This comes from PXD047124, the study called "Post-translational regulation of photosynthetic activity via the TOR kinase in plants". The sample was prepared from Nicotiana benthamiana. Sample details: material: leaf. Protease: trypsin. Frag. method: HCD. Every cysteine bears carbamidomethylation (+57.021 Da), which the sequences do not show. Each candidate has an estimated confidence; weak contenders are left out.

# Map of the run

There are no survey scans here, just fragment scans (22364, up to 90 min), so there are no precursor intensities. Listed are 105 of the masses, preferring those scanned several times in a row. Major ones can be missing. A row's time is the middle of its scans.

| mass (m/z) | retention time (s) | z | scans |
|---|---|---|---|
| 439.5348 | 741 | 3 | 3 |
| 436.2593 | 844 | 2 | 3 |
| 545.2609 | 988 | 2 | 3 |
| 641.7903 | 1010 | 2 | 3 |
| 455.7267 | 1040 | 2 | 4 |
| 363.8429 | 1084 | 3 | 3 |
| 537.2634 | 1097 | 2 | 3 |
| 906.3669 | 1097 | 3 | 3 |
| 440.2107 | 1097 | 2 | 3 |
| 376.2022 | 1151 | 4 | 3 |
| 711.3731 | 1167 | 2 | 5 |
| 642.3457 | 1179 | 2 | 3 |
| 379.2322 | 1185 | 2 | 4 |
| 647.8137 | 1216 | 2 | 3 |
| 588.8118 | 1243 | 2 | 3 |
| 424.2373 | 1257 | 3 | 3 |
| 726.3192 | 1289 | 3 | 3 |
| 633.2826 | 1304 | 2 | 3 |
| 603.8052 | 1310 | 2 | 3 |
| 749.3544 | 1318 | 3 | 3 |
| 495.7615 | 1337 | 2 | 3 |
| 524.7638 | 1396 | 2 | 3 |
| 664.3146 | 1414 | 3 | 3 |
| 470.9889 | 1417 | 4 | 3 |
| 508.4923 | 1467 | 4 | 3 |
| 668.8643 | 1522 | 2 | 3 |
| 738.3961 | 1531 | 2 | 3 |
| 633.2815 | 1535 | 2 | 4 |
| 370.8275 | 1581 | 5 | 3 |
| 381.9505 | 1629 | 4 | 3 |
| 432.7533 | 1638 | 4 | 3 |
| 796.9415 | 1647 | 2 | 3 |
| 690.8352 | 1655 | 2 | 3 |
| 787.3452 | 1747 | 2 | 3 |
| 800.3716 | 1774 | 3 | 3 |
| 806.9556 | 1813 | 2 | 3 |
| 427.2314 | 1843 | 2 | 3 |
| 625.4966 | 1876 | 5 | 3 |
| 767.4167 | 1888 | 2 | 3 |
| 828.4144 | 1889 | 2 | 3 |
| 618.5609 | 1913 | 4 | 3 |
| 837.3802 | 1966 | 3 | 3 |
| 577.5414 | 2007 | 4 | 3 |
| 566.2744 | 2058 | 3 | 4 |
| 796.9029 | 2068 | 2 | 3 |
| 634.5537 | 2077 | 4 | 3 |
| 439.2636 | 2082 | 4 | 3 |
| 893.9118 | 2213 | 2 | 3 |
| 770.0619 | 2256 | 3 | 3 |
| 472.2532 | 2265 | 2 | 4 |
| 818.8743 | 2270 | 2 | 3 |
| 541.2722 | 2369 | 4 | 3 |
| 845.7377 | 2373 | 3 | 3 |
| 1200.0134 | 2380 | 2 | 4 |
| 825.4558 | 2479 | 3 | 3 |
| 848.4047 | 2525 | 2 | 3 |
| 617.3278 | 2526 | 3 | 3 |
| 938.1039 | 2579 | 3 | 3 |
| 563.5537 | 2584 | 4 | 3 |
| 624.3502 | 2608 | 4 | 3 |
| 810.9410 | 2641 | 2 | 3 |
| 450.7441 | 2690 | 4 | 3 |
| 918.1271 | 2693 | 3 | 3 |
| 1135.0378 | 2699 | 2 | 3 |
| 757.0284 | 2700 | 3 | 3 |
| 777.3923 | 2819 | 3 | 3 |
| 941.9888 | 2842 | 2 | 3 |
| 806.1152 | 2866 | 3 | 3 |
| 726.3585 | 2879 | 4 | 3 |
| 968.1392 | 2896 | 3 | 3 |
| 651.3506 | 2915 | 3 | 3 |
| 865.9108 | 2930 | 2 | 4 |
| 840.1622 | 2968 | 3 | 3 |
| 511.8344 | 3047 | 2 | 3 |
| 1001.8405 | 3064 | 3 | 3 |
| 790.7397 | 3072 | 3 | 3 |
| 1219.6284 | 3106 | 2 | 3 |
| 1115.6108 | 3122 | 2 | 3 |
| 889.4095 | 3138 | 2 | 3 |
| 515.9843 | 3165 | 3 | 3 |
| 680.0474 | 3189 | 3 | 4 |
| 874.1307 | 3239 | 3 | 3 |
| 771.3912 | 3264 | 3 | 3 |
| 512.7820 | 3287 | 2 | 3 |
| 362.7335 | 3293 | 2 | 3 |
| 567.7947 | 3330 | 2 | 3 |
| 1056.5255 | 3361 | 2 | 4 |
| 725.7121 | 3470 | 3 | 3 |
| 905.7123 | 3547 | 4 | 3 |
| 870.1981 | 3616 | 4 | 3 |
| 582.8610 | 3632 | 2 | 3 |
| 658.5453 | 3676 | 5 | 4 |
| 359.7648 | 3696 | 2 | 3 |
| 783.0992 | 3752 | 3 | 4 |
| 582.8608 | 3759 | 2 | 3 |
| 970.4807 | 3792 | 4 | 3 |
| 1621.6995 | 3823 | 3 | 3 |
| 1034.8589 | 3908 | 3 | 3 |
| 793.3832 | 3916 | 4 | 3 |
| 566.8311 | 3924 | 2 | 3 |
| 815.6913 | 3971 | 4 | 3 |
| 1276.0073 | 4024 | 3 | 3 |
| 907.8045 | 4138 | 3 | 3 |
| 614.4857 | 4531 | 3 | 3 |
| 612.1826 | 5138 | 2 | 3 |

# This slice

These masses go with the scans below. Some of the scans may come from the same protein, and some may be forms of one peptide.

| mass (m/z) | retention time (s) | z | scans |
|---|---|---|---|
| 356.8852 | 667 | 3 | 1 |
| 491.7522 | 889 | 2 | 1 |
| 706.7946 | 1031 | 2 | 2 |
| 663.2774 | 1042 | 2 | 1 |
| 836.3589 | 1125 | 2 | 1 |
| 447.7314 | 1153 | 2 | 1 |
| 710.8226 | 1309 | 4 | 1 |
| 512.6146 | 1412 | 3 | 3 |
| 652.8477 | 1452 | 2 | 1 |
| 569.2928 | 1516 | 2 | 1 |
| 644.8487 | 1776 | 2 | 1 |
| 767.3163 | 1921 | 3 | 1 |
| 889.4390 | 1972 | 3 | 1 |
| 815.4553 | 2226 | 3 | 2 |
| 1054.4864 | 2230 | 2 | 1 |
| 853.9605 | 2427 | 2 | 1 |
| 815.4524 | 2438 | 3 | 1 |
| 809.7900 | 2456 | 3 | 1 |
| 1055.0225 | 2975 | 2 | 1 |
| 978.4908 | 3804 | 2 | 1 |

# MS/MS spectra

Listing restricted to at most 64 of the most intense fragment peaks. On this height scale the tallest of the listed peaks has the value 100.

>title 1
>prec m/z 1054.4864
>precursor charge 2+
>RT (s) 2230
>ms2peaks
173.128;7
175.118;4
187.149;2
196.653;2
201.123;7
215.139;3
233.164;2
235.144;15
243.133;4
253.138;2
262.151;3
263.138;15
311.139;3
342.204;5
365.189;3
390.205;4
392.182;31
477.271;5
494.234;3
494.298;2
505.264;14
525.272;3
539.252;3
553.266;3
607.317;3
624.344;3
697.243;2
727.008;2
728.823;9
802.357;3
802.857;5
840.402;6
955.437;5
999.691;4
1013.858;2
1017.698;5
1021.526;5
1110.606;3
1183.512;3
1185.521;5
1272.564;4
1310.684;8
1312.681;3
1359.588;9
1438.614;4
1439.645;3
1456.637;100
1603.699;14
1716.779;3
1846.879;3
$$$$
Ranking:
  YVELFPSSTEDMNYAVSR (prob. 99%)
Source protein: Uncharacterized protein LOC107762413 (LOC107762413, A0A1S3X919, Nicotiana tabacum)
Annotation: {"y1": 175.118, "y2": 262.151, "y7": 840.402, "y8": 955.437, "y10": 1185.521, "y11": 1272.564, "y12": 1359.588, "y13": 1456.637, "y13++": 728.823, "y14": 1603.699, "y14++": 802.357, "y15": 1716.779, "b2": 263.138, "b3": 392.182, "b4": 505.264, "y13-H2O": 1438.614, "a2": 235.144, "a4": 477.271, "internal EL-CO": 215.139, "internal EL": 243.133, "internal VEL": 342.204, "internal ELF": 390.205, "y14++ isotope": 802.857}

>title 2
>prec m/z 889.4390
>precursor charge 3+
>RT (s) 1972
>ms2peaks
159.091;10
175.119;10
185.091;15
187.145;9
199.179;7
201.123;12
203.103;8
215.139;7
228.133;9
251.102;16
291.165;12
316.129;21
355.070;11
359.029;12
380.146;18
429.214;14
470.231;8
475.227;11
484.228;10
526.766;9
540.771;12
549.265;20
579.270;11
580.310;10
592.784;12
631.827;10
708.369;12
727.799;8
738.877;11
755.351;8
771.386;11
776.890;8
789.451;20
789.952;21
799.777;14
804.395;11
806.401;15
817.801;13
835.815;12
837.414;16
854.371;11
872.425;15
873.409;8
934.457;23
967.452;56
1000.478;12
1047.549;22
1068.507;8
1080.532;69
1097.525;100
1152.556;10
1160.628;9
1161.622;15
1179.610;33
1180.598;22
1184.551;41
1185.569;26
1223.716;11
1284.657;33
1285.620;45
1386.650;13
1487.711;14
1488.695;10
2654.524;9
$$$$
Ranking:
  TTNVHGDELIVTTTSPYEQAAFGSK (prob. 99%)
Source protein: Pre-mRNA-processing-splicing factor 8-like (LOC104226961, A0A1U7WJD8, Nicotiana sylvestris)
Annotation: {"y3": 291.165, "y6": 580.310, "y7": 708.369, "y8": 837.414, "y9": 1000.478, "y10": 1097.525, "y10++": 549.265, "y11": 1184.551, "y11++": 592.784, "y12": 1285.620, "y13": 1386.650, "y14": 1487.711, "b2": 203.103, "b8": 854.371, "b9": 967.452, "b9++": 484.228, "b10": 1080.532, "b10++": 540.771, "b11": 1179.610, "b2-H2O": 185.091, "b9-H2O++": 475.227, "b12-H2O++": 631.827, "b15-NH3++": 776.890, "internal VT": 201.123}

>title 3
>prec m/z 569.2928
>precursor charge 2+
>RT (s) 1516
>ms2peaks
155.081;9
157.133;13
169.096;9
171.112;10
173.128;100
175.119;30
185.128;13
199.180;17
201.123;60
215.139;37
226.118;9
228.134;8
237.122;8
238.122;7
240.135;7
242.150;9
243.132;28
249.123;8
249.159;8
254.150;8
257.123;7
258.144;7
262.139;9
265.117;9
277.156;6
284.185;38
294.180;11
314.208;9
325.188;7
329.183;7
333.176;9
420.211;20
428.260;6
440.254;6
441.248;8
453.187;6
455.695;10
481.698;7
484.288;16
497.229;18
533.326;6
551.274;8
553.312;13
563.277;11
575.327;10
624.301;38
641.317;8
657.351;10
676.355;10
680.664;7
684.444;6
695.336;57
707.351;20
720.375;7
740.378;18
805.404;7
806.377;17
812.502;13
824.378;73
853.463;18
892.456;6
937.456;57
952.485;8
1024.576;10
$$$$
Ranking:
  SLIEAGFSADK (prob. 99%)
Source protein: Fruit protein pKIWI502 (LOC104229399, A0A1U7WSR1, Nicotiana sylvestris)
Annotation: {"y2": 262.139, "y3": 333.176, "y4": 420.211, "y6": 624.301, "y7": 695.336, "y8": 824.378, "y9": 937.456, "b2": 201.123, "b3": 314.208, "b8": 805.404, "y8-H2O": 806.377, "a2": 173.128, "internal IE-CO": 215.139, "internal IE": 243.132}

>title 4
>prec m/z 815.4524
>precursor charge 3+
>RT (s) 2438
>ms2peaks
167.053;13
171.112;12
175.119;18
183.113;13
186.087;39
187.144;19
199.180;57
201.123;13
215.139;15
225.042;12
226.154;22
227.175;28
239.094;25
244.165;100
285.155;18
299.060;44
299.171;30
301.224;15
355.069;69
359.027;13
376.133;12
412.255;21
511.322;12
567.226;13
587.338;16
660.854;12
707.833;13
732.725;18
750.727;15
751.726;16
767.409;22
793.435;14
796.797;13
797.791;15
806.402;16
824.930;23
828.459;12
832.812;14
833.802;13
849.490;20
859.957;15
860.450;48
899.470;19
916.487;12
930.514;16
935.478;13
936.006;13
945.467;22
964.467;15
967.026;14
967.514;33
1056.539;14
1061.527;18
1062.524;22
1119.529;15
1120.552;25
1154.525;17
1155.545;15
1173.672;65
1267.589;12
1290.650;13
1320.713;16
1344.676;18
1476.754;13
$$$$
Ranking:
  LLGQVTIAN[Deamidated]GGVM[Oxidation]PNIHQNLLPK (prob. 70%)
  LLGQVTIANGGVM[Oxidation]PNIHQNLLPK selected as M+1 (prob. 10%)
  ILGQVTIANGGVM[Oxidation]PNIHQNLLPK selected as M+1 (prob. 10%)
Source protein: Histone H2A (LOC104227783, A0A1U7WUM8, Nicotiana sylvestris)
Annotation (top candidate): {"y2": 244.165, "y7": 849.490, "y10": 1173.672, "y10++": 587.338, "y11": 1320.713, "y11++": 660.854, "y14++": 767.409, "y15++": 824.930, "y16++": 860.450, "y18++": 967.514, "b2": 227.175, "b4": 412.255, "b5": 511.322, "y2-H2O": 226.154, "a2": 199.180, "internal GQV": 285.155, "internal LGQ": 299.171}

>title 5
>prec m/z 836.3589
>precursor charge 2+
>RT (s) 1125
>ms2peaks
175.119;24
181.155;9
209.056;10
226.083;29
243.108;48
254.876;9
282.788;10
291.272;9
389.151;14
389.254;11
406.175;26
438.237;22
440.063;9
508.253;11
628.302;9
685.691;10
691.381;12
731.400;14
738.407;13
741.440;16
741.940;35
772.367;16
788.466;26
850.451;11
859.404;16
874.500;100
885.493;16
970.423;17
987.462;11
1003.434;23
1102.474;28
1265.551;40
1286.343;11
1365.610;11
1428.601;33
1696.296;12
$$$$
Ranking:
  NQYYDQSGNYYQK selected as M+1 (prob. 99%)
Source protein: Uncharacterized protein LOC104211710 (LOC104211710, A0A1U7VBA2, Nicotiana sylvestris)
Annotation: {"y3": 438.237, "y6": 772.367, "y7": 859.404, "y8": 987.462, "y9": 1102.474, "y10": 1265.551, "y11": 1428.601, "b2": 243.108, "b3": 406.175, "y8-NH3": 970.423, "b2-NH3": 226.083, "b3-NH3": 389.151}

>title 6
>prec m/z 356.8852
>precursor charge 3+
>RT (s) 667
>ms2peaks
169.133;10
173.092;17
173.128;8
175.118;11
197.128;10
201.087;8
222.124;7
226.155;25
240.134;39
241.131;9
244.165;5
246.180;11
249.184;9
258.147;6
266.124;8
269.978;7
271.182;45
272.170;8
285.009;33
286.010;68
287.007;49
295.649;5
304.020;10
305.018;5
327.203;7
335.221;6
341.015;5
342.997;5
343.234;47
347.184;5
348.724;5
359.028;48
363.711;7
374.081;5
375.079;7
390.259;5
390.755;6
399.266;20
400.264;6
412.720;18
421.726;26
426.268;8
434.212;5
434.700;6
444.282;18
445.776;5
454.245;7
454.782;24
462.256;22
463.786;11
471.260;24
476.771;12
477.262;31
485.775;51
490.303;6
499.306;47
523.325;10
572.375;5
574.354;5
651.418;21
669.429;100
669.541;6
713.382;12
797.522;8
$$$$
Ranking:
  AAEKPKTPVK (prob. 99%)
Source protein: Histone H1-like (LOC104223694, A0A1U7WFP7, Nicotiana sylvestris)
Annotation: {"y2": 246.180, "y3": 343.234, "y4": 444.282, "y5": 572.375, "y6": 669.429, "y6++": 335.221, "y7": 797.522, "y7++": 399.266, "y8++": 463.786, "y9++": 499.306, "b7++": 363.711, "y4-H2O": 426.268, "y6-H2O": 651.418, "y7-H2O++": 390.259, "y7-NH3++": 390.755, "y8-H2O++": 454.782, "y9-H2O++": 490.303, "b5-H2O++": 240.134, "internal PKT": 327.203, "internal PKTPV": 523.325}

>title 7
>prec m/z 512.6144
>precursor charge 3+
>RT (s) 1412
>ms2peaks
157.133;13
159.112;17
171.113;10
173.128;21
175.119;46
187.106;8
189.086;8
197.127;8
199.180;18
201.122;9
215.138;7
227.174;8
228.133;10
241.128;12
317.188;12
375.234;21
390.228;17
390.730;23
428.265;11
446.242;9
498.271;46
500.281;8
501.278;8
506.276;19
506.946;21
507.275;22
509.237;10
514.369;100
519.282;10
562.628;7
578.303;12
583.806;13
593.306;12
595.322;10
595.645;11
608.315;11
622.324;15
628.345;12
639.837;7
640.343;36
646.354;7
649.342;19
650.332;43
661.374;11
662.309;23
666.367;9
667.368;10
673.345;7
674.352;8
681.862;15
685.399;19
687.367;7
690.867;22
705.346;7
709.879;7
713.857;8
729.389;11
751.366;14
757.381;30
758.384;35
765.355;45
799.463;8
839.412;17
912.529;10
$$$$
Ranking:
  TRLEQEIATYRR (prob. 99%)
Source protein: Keratin, type I cytoskeletal 14 (KRT14, P02533, Homo sapiens) (or a close relative), a common contaminant
Annotation: {"y1": 175.119, "y4": 595.322, "y5": 666.367, "y6++": 390.228, "y10++": 639.837, "b4": 500.281, "b5": 628.345, "b6": 757.381, "y4-NH3": 578.303, "y5-NH3": 649.342, "y7-NH3++": 446.242, "b2-NH3": 241.128, "a6": 729.389}

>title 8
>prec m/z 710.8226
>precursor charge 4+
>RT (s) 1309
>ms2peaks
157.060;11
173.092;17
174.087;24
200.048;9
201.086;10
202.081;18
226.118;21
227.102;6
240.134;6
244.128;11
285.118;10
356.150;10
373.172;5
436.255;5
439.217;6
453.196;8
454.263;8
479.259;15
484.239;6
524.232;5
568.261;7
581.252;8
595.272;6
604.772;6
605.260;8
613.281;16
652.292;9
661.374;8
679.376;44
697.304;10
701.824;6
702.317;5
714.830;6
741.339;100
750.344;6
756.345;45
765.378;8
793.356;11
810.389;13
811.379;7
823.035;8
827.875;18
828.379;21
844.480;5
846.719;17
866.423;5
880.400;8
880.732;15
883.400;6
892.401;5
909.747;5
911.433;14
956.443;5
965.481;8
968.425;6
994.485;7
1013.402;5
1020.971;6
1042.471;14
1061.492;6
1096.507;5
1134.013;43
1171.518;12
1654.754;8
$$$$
Ranking:
  ENPAAEAEDKEP[Oxidation]ENKEMTLEEYEK selected as M+1 (prob. 80%)
  ENPAAEAEDKEPENKEM[Oxidation]TLEEYEK selected as M+1 (prob. 5%)
Positional isomers that this scan does not fully resolve.
Source protein: Plasminogen activator inhibitor 1 RNA-binding protein-like (LOC104226063, A0A1U7WC67, Nicotiana sylvestris)
Annotation (top candidate): {"y3": 439.217, "y4": 568.261, "y5": 697.304, "y6": 810.389, "y7": 911.433, "y8": 1042.471, "y9": 1171.518, "y13++": 828.379, "y6-NH3": 793.356}

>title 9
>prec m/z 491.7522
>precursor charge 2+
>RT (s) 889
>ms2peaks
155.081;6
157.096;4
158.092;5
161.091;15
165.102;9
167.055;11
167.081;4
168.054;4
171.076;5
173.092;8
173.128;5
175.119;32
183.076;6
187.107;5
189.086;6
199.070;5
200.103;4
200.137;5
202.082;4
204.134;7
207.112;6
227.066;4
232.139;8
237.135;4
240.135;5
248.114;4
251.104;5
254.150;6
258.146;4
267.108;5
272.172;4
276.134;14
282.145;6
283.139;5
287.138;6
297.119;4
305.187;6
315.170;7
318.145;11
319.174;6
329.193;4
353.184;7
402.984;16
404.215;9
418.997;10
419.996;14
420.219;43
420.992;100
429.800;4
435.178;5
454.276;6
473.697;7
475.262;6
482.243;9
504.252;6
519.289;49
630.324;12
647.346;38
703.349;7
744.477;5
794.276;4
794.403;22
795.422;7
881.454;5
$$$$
Ranking:
  TSFQVTSGR (prob. 99%)
Source protein: AP-2 complex subunit mu-like (LOC104238414, A0A1U7XVT0, Nicotiana sylvestris)
Annotation: {"y1": 175.119, "y2": 232.139, "y3": 319.174, "y4": 420.219, "y5": 519.289, "y6": 647.346, "y7": 794.403, "y8": 881.454, "b2": 189.086, "y1-NH3": 158.092, "y6-NH3": 630.324, "y6-H2O++": 315.170, "b2-H2O": 171.076, "b3-H2O": 318.145, "a2": 161.091}

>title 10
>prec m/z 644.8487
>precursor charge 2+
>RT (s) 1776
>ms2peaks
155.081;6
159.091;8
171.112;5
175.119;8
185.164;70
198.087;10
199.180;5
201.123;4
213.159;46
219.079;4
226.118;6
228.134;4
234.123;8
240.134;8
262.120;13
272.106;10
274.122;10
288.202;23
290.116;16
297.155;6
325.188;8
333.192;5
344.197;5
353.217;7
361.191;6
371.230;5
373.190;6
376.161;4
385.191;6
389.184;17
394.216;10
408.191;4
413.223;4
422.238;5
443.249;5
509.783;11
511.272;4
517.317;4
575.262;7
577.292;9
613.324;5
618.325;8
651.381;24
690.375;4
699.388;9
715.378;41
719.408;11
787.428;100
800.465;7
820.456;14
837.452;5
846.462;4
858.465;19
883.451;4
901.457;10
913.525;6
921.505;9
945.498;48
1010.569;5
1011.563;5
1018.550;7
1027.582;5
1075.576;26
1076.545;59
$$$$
Ranking:
  VLMSAPLSSDLR (prob. 99%)
Source protein: a variant or close relative of 60S ribosomal protein L26-1 (LOC104248057, A0A1U7YTL2, Nicotiana sylvestris)
Annotation: {"y1": 175.119, "y2": 288.202, "y5": 577.292, "y6": 690.375, "y7": 787.428, "y7++": 394.216, "y8": 858.465, "y9": 945.498, "y10": 1076.545, "b2": 213.159, "b3": 344.197, "b4-H2O": 413.223, "a2": 185.164, "internal LS": 201.123, "internal MS": 219.079, "internal MSA-H2O": 272.106, "internal MSA": 290.116}

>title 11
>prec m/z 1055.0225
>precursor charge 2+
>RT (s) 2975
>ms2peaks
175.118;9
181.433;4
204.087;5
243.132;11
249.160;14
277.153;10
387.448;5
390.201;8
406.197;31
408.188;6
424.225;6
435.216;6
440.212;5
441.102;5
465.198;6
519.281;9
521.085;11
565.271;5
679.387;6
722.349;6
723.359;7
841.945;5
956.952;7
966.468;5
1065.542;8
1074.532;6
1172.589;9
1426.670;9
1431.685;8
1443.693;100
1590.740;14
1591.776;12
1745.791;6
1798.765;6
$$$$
Ranking:
  YIELFPSSPEELEEALSR (prob. 90%)
Source protein: Uncharacterized protein LOC107762413 (LOC107762413, A0A1S3X919, Nicotiana tabacum)
Annotation: {"y1": 175.118, "y10": 1172.589, "y13": 1443.693, "y13++": 722.349, "y14": 1590.740, "b2": 277.153, "b3": 406.197, "b4": 519.281, "y13-NH3": 1426.670, "a2": 249.160, "internal IE": 243.132, "internal ELF": 390.201}

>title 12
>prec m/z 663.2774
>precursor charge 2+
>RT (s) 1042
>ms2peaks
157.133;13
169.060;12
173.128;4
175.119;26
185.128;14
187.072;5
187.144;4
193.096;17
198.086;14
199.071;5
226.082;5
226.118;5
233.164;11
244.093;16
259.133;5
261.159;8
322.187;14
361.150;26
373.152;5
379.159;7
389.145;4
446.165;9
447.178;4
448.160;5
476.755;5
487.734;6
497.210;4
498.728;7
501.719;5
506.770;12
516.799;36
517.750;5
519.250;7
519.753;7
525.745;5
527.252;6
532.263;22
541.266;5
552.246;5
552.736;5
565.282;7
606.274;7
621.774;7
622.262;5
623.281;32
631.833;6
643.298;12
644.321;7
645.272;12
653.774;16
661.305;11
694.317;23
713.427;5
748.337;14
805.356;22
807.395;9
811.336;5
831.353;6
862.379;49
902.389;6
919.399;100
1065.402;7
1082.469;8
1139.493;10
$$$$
Ranking:
  EGGYGGGSEGNWR (prob. 99%)
Source protein: Glycine-rich RNA-binding protein-like (LOC104224659, Q40426, Nicotiana sylvestris)
Annotation: {"y1": 175.119, "y4": 532.263, "y5": 661.305, "y6": 748.337, "y7": 805.356, "y8": 862.379, "y9": 919.399, "y10": 1082.469, "y11": 1139.493, "b2": 187.072, "b3": 244.093, "y5-H2O": 643.298, "b2-H2O": 169.060, "b3-H2O": 226.082, "b4-H2O": 389.145, "b5-H2O": 446.165}

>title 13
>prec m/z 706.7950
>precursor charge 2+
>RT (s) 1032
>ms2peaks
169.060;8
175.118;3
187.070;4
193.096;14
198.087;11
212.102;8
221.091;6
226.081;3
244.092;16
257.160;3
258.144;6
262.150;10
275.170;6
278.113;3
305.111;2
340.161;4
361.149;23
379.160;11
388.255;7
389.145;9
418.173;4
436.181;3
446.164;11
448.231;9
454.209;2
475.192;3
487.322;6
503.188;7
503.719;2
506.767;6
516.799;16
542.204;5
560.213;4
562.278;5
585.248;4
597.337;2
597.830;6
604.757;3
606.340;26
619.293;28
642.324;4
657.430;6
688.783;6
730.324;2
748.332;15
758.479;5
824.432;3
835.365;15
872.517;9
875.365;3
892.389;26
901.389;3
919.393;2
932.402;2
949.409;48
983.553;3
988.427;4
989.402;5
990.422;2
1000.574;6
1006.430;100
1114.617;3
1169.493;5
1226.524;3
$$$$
Compared with scan 12, the neutral mass is about 87.04 Da heavier. Shared peaks include scan 12's b2 and b3. Moved by the same mass: scan 12's y1 to 262.150 (y2 here), y4 to 619.293 (y5 here), y5 to 748.332 (y6 here), y6 to 835.365 (y7 here), y7 to 892.389 (y8 here).
Ranking:
  EGGYGGGSEGNWRS (prob. 99%)
Source protein: Glycine-rich RNA-binding protein-like (LOC104224659, Q40426, Nicotiana sylvestris)
Annotation: {"y2": 262.150, "y3": 448.231, "y5": 619.293, "y6": 748.332, "y7": 835.365, "y8": 892.389, "y9": 949.409, "y10": 1006.430, "y10++": 503.719, "y11": 1169.493, "y11++": 585.248, "y12": 1226.524, "b2": 187.070, "b3": 244.092, "y6-H2O": 730.324, "y8-NH3": 875.365, "y10-H2O": 988.427, "y10-NH3": 989.402, "y12-H2O++": 604.757, "b2-H2O": 169.060, "b3-H2O": 226.081, "b4-H2O": 389.145, "b5-H2O": 446.164, "b6-H2O": 503.188, "b7-H2O": 560.213, "internal GY-CO": 193.096, "internal GY": 221.091, "internal GGY": 278.113}

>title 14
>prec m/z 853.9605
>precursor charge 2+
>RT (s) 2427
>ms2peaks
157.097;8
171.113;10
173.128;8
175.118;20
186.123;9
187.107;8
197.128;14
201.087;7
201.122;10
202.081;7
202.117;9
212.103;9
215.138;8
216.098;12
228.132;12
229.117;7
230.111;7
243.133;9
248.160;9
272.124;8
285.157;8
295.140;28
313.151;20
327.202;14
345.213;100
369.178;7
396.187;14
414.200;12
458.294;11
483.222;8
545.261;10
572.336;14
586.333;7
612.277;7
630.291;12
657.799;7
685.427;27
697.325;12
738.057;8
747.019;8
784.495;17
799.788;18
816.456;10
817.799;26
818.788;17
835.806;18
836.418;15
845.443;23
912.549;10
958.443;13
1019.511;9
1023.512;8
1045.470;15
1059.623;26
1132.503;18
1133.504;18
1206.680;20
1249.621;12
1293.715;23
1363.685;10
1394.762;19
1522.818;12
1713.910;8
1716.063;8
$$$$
Ranking:
  PSQTSFFQVLNIPTK (prob. 99%)
Source protein: 60S acidic ribosomal protein P0 (LOC104238905, A0A1U7XYU9, Nicotiana sylvestris)
Annotation: {"y2": 248.160, "y3": 345.213, "y4": 458.294, "y5": 572.336, "y6": 685.427, "y7": 784.495, "y8": 912.549, "y9": 1059.623, "y10": 1206.680, "y11": 1293.715, "y12": 1394.762, "y13": 1522.818, "b3": 313.151, "b4": 414.200, "b11": 1249.621, "y3-H2O": 327.202, "b3-H2O": 295.140, "b4-H2O": 396.187, "b5-H2O": 483.222, "b6-H2O": 630.291, "a2": 157.097, "a3": 285.157, "parent-NH3++": 845.443, "internal QT-CO": 202.117, "internal QT-H2O": 212.103, "internal SQ": 216.098, "internal QV": 228.132, "internal QT": 230.111}

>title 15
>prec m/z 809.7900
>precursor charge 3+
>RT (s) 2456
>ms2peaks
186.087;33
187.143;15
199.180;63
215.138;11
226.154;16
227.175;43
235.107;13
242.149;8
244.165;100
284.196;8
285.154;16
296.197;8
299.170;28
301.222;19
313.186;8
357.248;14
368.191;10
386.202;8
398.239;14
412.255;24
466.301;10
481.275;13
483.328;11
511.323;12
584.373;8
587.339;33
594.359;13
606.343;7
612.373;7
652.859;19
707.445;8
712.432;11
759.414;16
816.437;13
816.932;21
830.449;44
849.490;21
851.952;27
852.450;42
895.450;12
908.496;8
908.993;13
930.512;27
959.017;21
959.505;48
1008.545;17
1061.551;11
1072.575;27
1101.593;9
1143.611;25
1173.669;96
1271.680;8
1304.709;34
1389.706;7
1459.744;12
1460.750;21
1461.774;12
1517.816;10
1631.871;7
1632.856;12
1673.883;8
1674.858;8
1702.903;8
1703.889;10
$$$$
Ranking:
  LLGQVTIANGGVMPNIHQNLLPK (prob. 50%)
  ILGQVTIANGGVMPNIHQNLLPK (prob. 50%)
The sequence fits with Ile and with Leu.
Source protein: Histone H2A (LOC104227783, A0A1U7WUM8, Nicotiana sylvestris)
Annotation (top candidate): {"y2": 244.165, "y3": 357.248, "y5": 584.373, "y6": 712.432, "y7": 849.490, "y10": 1173.669, "y10++": 587.339, "y11": 1304.709, "y11++": 652.859, "y14": 1517.816, "y14++": 759.414, "y15": 1631.871, "y15++": 816.437, "y16": 1702.903, "y16++": 851.952, "y17++": 908.496, "y18++": 959.017, "y19++": 1008.545, "y20++": 1072.575, "b2": 227.175, "b3": 284.196, "b4": 412.255, "b5": 511.323, "b6": 612.373, "y2-H2O": 226.154, "b6-H2O": 594.359, "b7-H2O": 707.445, "a2": 199.180, "a5": 483.328, "internal GQ": 186.087, "internal TI-CO": 187.143, "internal TI": 215.138, "internal GQV": 285.154, "internal LGQ": 299.170, "internal GQVT": 386.202, "internal LGQV": 398.239, "y15++ isotope": 816.932, "y16++ isotope": 852.450, "y17++ isotope": 908.993}

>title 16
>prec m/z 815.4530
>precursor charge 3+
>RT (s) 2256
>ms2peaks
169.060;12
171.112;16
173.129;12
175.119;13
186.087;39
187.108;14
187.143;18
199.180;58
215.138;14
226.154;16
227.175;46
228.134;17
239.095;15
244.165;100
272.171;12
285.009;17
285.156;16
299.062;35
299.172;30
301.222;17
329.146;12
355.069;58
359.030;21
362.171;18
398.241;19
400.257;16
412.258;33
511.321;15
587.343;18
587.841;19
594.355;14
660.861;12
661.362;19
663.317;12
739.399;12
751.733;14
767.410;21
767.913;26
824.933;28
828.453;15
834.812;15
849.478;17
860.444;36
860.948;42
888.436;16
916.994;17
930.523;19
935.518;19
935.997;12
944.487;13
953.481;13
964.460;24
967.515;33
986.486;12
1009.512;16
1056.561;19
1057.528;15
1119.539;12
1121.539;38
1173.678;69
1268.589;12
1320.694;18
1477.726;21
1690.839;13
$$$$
Ranking:
  LLGQVTIAN[Deamidated]GGVM[Oxidation]PNIHQNLLPK (prob. 40%)
  ILGQVTIAN[Deamidated]GGVM[Oxidation]PNIHQNLLPK (prob. 40%)
The sequence fits with Ile and with Leu.
Source protein: Histone H2A (LOC104227783, A0A1U7WUM8, Nicotiana sylvestris)
Annotation (top candidate): {"y2": 244.165, "y7": 849.478, "y10": 1173.678, "y10++": 587.343, "y11": 1320.694, "y11++": 660.861, "y14++": 767.410, "y15++": 824.933, "y16++": 860.444, "y17++": 916.994, "y18++": 967.515, "b2": 227.175, "b4": 412.258, "b5": 511.321, "y2-H2O": 226.154, "y16-CH4SO++": 828.453, "y18-CH4SO++": 935.518, "b6-H2O": 594.355, "a2": 199.180, "internal GQV": 285.156, "internal LGQ": 299.172, "internal N[Deamidated]GGV": 329.146, "internal LGQV": 398.241, "y10++ isotope": 587.841, "y11++ isotope": 661.362, "y14++ isotope": 767.913, "y16++ isotope": 860.948}

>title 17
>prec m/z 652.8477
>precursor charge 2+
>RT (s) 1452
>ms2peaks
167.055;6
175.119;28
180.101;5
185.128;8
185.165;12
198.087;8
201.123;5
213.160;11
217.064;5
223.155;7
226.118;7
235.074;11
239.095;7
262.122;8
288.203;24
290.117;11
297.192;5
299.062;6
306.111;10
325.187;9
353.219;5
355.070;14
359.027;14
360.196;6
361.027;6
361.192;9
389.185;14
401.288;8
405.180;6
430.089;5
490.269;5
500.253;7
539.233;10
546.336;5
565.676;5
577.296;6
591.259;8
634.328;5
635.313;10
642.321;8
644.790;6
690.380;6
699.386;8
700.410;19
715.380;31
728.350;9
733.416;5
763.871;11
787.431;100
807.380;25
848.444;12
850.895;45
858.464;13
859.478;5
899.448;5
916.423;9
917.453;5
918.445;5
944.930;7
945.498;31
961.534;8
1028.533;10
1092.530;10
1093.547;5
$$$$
Compared with scan 10, this peptide measures about 16.00 Da heavier. Shared peaks include scan 10's b2, y1, y2, y5, y6, y7, y8 and y9. Shifted by that mass: scan 10's b3 to 360.196, y10 to 1092.530.
Ranking:
  VLM[Oxidation]SAPLSSDLR (prob. 99%)
Source protein: a variant or close relative of 60S ribosomal protein L26-1 (LOC104248057, A0A1U7YTL2, Nicotiana sylvestris)
Annotation: {"y1": 175.119, "y2": 288.203, "y5": 577.296, "y6": 690.380, "y7": 787.431, "y8": 858.464, "y9": 945.498, "y10": 1092.530, "b2": 213.160, "b3": 360.196, "y10-CH4SO": 1028.533, "b5-H2O": 500.253, "a2": 185.165, "internal M[Oxidation]SA": 306.111}

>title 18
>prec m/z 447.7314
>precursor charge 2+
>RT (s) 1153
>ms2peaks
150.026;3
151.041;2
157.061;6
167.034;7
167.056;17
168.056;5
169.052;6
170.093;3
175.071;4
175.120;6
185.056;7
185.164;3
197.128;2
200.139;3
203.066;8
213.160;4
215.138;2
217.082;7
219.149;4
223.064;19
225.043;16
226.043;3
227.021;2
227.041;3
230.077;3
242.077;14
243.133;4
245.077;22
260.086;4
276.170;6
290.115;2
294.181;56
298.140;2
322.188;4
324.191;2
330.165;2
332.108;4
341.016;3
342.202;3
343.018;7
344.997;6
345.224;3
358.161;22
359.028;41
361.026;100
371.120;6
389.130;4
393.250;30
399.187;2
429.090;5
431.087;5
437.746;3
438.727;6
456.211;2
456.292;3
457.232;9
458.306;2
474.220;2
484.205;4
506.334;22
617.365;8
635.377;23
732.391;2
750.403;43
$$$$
Ranking:
  GSDEIVFK (prob. 99%)
Source protein: Ribonuclease P protein subunit p25-like protein isoform X1 (LOC104247320, A0A1U7YQU3, Nicotiana sylvestris)
Annotation: {"y2": 294.181, "y3": 393.250, "y4": 506.334, "y5": 635.377, "y6": 750.403, "b3": 260.086, "b4": 389.130, "y2-H2O": 276.170, "y5-H2O": 617.365, "y6-H2O": 732.391, "b3-H2O": 242.077, "b4-H2O": 371.120, "b5-H2O": 484.205, "parent-H2O++": 438.727, "internal EIV-H2O": 324.191, "internal SDE": 332.108, "internal EIV": 342.202, "internal DEI": 358.161, "internal DEIV": 457.232}

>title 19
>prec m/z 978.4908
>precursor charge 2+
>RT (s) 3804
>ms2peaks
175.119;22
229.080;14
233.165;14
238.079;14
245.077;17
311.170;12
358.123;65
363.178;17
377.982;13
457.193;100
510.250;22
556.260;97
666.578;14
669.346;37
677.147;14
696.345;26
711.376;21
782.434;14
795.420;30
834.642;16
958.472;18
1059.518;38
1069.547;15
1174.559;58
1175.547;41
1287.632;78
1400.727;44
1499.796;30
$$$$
Ranking:
  [Acetyl]-ADEVVLLDTYVSVFGMR (prob. 99%)
Source protein: glutathione transferase (LOC104227477, A0A1U7WL63, Nicotiana sylvestris)
Annotation: {"y1": 175.119, "y3": 363.178, "y4": 510.250, "y6": 696.345, "y7": 795.420, "y8": 958.472, "y9": 1059.518, "y10": 1174.559, "y11": 1287.632, "y12": 1400.727, "y13": 1499.796, "b2": 229.080, "b3": 358.123, "b4": 457.193, "b5": 556.260, "b6": 669.346, "b7": 782.434, "internal DE": 245.077}

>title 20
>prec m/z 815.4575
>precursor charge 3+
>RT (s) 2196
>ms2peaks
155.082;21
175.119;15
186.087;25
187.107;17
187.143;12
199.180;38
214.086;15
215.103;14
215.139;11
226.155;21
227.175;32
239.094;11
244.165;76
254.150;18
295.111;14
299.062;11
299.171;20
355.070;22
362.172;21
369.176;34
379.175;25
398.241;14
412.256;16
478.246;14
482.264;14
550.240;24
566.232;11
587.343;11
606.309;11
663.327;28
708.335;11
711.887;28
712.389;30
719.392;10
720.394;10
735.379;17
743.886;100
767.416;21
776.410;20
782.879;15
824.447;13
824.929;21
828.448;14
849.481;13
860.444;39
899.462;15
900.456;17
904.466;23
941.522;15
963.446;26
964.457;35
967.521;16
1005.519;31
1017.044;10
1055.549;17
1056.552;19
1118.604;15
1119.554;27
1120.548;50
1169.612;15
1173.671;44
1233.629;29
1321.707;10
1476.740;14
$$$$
Ranking:
  LLGQVTIAN[Deamidated]GGVM[Oxidation]PNIHQNLLPK (prob. 90%)
Source protein: Histone H2A (LOC104227783, A0A1U7WUM8, Nicotiana sylvestris)
Annotation: {"y2": 244.165, "y7": 849.481, "y10": 1173.671, "y10++": 587.343, "y14++": 767.416, "y15++": 824.929, "y16++": 860.444, "y18++": 967.521, "y19++": 1017.044, "b2": 227.175, "b4": 412.256, "y2-H2O": 226.155, "y16-CH4SO++": 828.448, "a2": 199.180, "internal LGQ": 299.171, "internal LGQV": 398.241}

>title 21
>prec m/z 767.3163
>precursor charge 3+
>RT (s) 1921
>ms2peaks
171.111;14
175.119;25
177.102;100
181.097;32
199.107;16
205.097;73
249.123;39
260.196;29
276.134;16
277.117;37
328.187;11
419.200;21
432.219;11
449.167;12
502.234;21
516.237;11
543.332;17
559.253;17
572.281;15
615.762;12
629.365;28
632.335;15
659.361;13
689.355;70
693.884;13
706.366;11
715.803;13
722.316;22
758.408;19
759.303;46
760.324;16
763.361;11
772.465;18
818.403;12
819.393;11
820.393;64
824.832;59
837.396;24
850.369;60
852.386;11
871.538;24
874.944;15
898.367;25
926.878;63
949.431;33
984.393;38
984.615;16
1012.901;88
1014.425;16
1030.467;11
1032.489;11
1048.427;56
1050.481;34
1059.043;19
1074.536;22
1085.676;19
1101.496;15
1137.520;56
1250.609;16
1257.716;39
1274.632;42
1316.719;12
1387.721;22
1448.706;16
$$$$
Ranking:
  GFAGN[Deamidated]GFMSAEYDDGGYDRNR (prob. 99%)
Source protein: Ribonuclease P protein subunit p25-like protein isoform X1 (LOC104247320, A0A1U7YQU3, Nicotiana sylvestris)
Annotation: {"y1": 175.119, "y7": 837.396, "y7++": 419.200, "y10++": 615.762, "y12++": 715.803, "y14++": 824.832, "y15++": 898.367, "y16++": 926.878, "y17++": 984.393, "y18++": 1012.901, "y19++": 1048.427, "b2": 205.097, "b3": 276.134, "y7-H2O": 819.393, "a2": 177.102}

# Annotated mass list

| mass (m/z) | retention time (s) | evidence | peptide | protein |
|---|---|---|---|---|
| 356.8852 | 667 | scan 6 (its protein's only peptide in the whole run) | AAEKPKTPVK | Histone H1-like (A0A1U7WFP7) (rests on one peptide) |
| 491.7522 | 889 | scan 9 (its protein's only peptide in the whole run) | TSFQVTSGR | AP-2 complex subunit mu-like (A0A1U7XVT0) (rests on one peptide) |
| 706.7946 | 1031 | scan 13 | EGGYGGGSEGNWRS | Glycine-rich RNA-binding protein-like (Q40426) |
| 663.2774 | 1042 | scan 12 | EGGYGGGSEGNWR | Glycine-rich RNA-binding protein-like (Q40426) |
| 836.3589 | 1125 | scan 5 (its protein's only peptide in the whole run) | NQYYDQSGNYYQK selected as M+1 | Uncharacterized protein LOC104211710 (A0A1U7VBA2) (rests on one peptide) |
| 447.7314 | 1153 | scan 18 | GSDEIVFK | Ribonuclease P protein subunit p25-like protein isoform X1 (A0A1U7YQU3) |
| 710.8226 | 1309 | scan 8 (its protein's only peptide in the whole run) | ENPAAEAEDKEP[Oxidation]ENKEMTLEEYEK selected as M+1 (site uncertain) | Plasminogen activator inhibitor 1 RNA-binding protein-like (A0A1U7WC67) (rests on one peptide) |
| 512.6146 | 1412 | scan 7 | TRLEQEIATYRR | KRT14 of Homo sapiens (or a close relative), a contaminant |
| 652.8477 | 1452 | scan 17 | VLM[Oxidation]SAPLSSDLR | a variant or close relative of 60S ribosomal protein L26-1 (A0A1U7YTL2) |
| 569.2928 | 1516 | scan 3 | SLIEAGFSADK | Fruit protein pKIWI502 (A0A1U7WSR1) |
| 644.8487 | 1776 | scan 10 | VLMSAPLSSDLR | a variant or close relative of 60S ribosomal protein L26-1 (A0A1U7YTL2) |
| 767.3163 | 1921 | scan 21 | GFAGN[Deamidated]GFMSAEYDDGGYDRNR | Ribonuclease P protein subunit p25-like protein isoform X1 (A0A1U7YQU3) |
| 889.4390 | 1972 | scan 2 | TTNVHGDELIVTTTSPYEQAAFGSK | Pre-mRNA-processing-splicing factor 8-like (A0A1U7WJD8) |
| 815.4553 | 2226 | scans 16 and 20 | LLGQVTIAN[Deamidated]GGVM[Oxidation]PNIHQNLLPK | Histone H2A (A0A1U7WUM8) |
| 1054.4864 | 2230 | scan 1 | YVELFPSSTEDMNYAVSR | Uncharacterized protein LOC107762413 (A0A1S3X919) |
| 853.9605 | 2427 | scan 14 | PSQTSFFQVLNIPTK | 60S acidic ribosomal protein P0 (A0A1U7XYU9) |
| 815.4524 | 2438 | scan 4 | LLGQVTIAN[Deamidated]GGVM[Oxidation]PNIHQNLLPK (I or L uncertain) | Histone H2A (A0A1U7WUM8) |
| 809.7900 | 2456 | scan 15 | LLGQVTIANGGVMPNIHQNLLPK (I or L uncertain) | Histone H2A (A0A1U7WUM8) |
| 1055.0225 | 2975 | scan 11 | YIELFPSSPEELEEALSR | Uncharacterized protein LOC107762413 (A0A1S3X919) |
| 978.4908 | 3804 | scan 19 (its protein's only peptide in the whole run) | [Acetyl]-ADEVVLLDTYVSVFGMR | glutathione transferase (A0A1U7WL63) (rests on one peptide) |

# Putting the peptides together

- Scans 1 and 11: 2 peptides of Uncharacterized protein LOC107762413 (LOC107762413, A0A1S3X919, Nicotiana tabacum). These scans cover residues 242-259 and 346-363 of its 365 residues.
- Scans 12 and 13: 2 peptides of Glycine-rich RNA-binding protein-like (LOC104224659, Q40426, Nicotiana sylvestris). These scans cover residues 143-156 of its 156 residues.
- Scans 18 and 21: 2 peptides of Ribonuclease P protein subunit p25-like protein isoform X1 (LOC104247320, A0A1U7YQU3, Nicotiana sylvestris). These scans cover residues 44-51 and 164-184 of its 254 residues.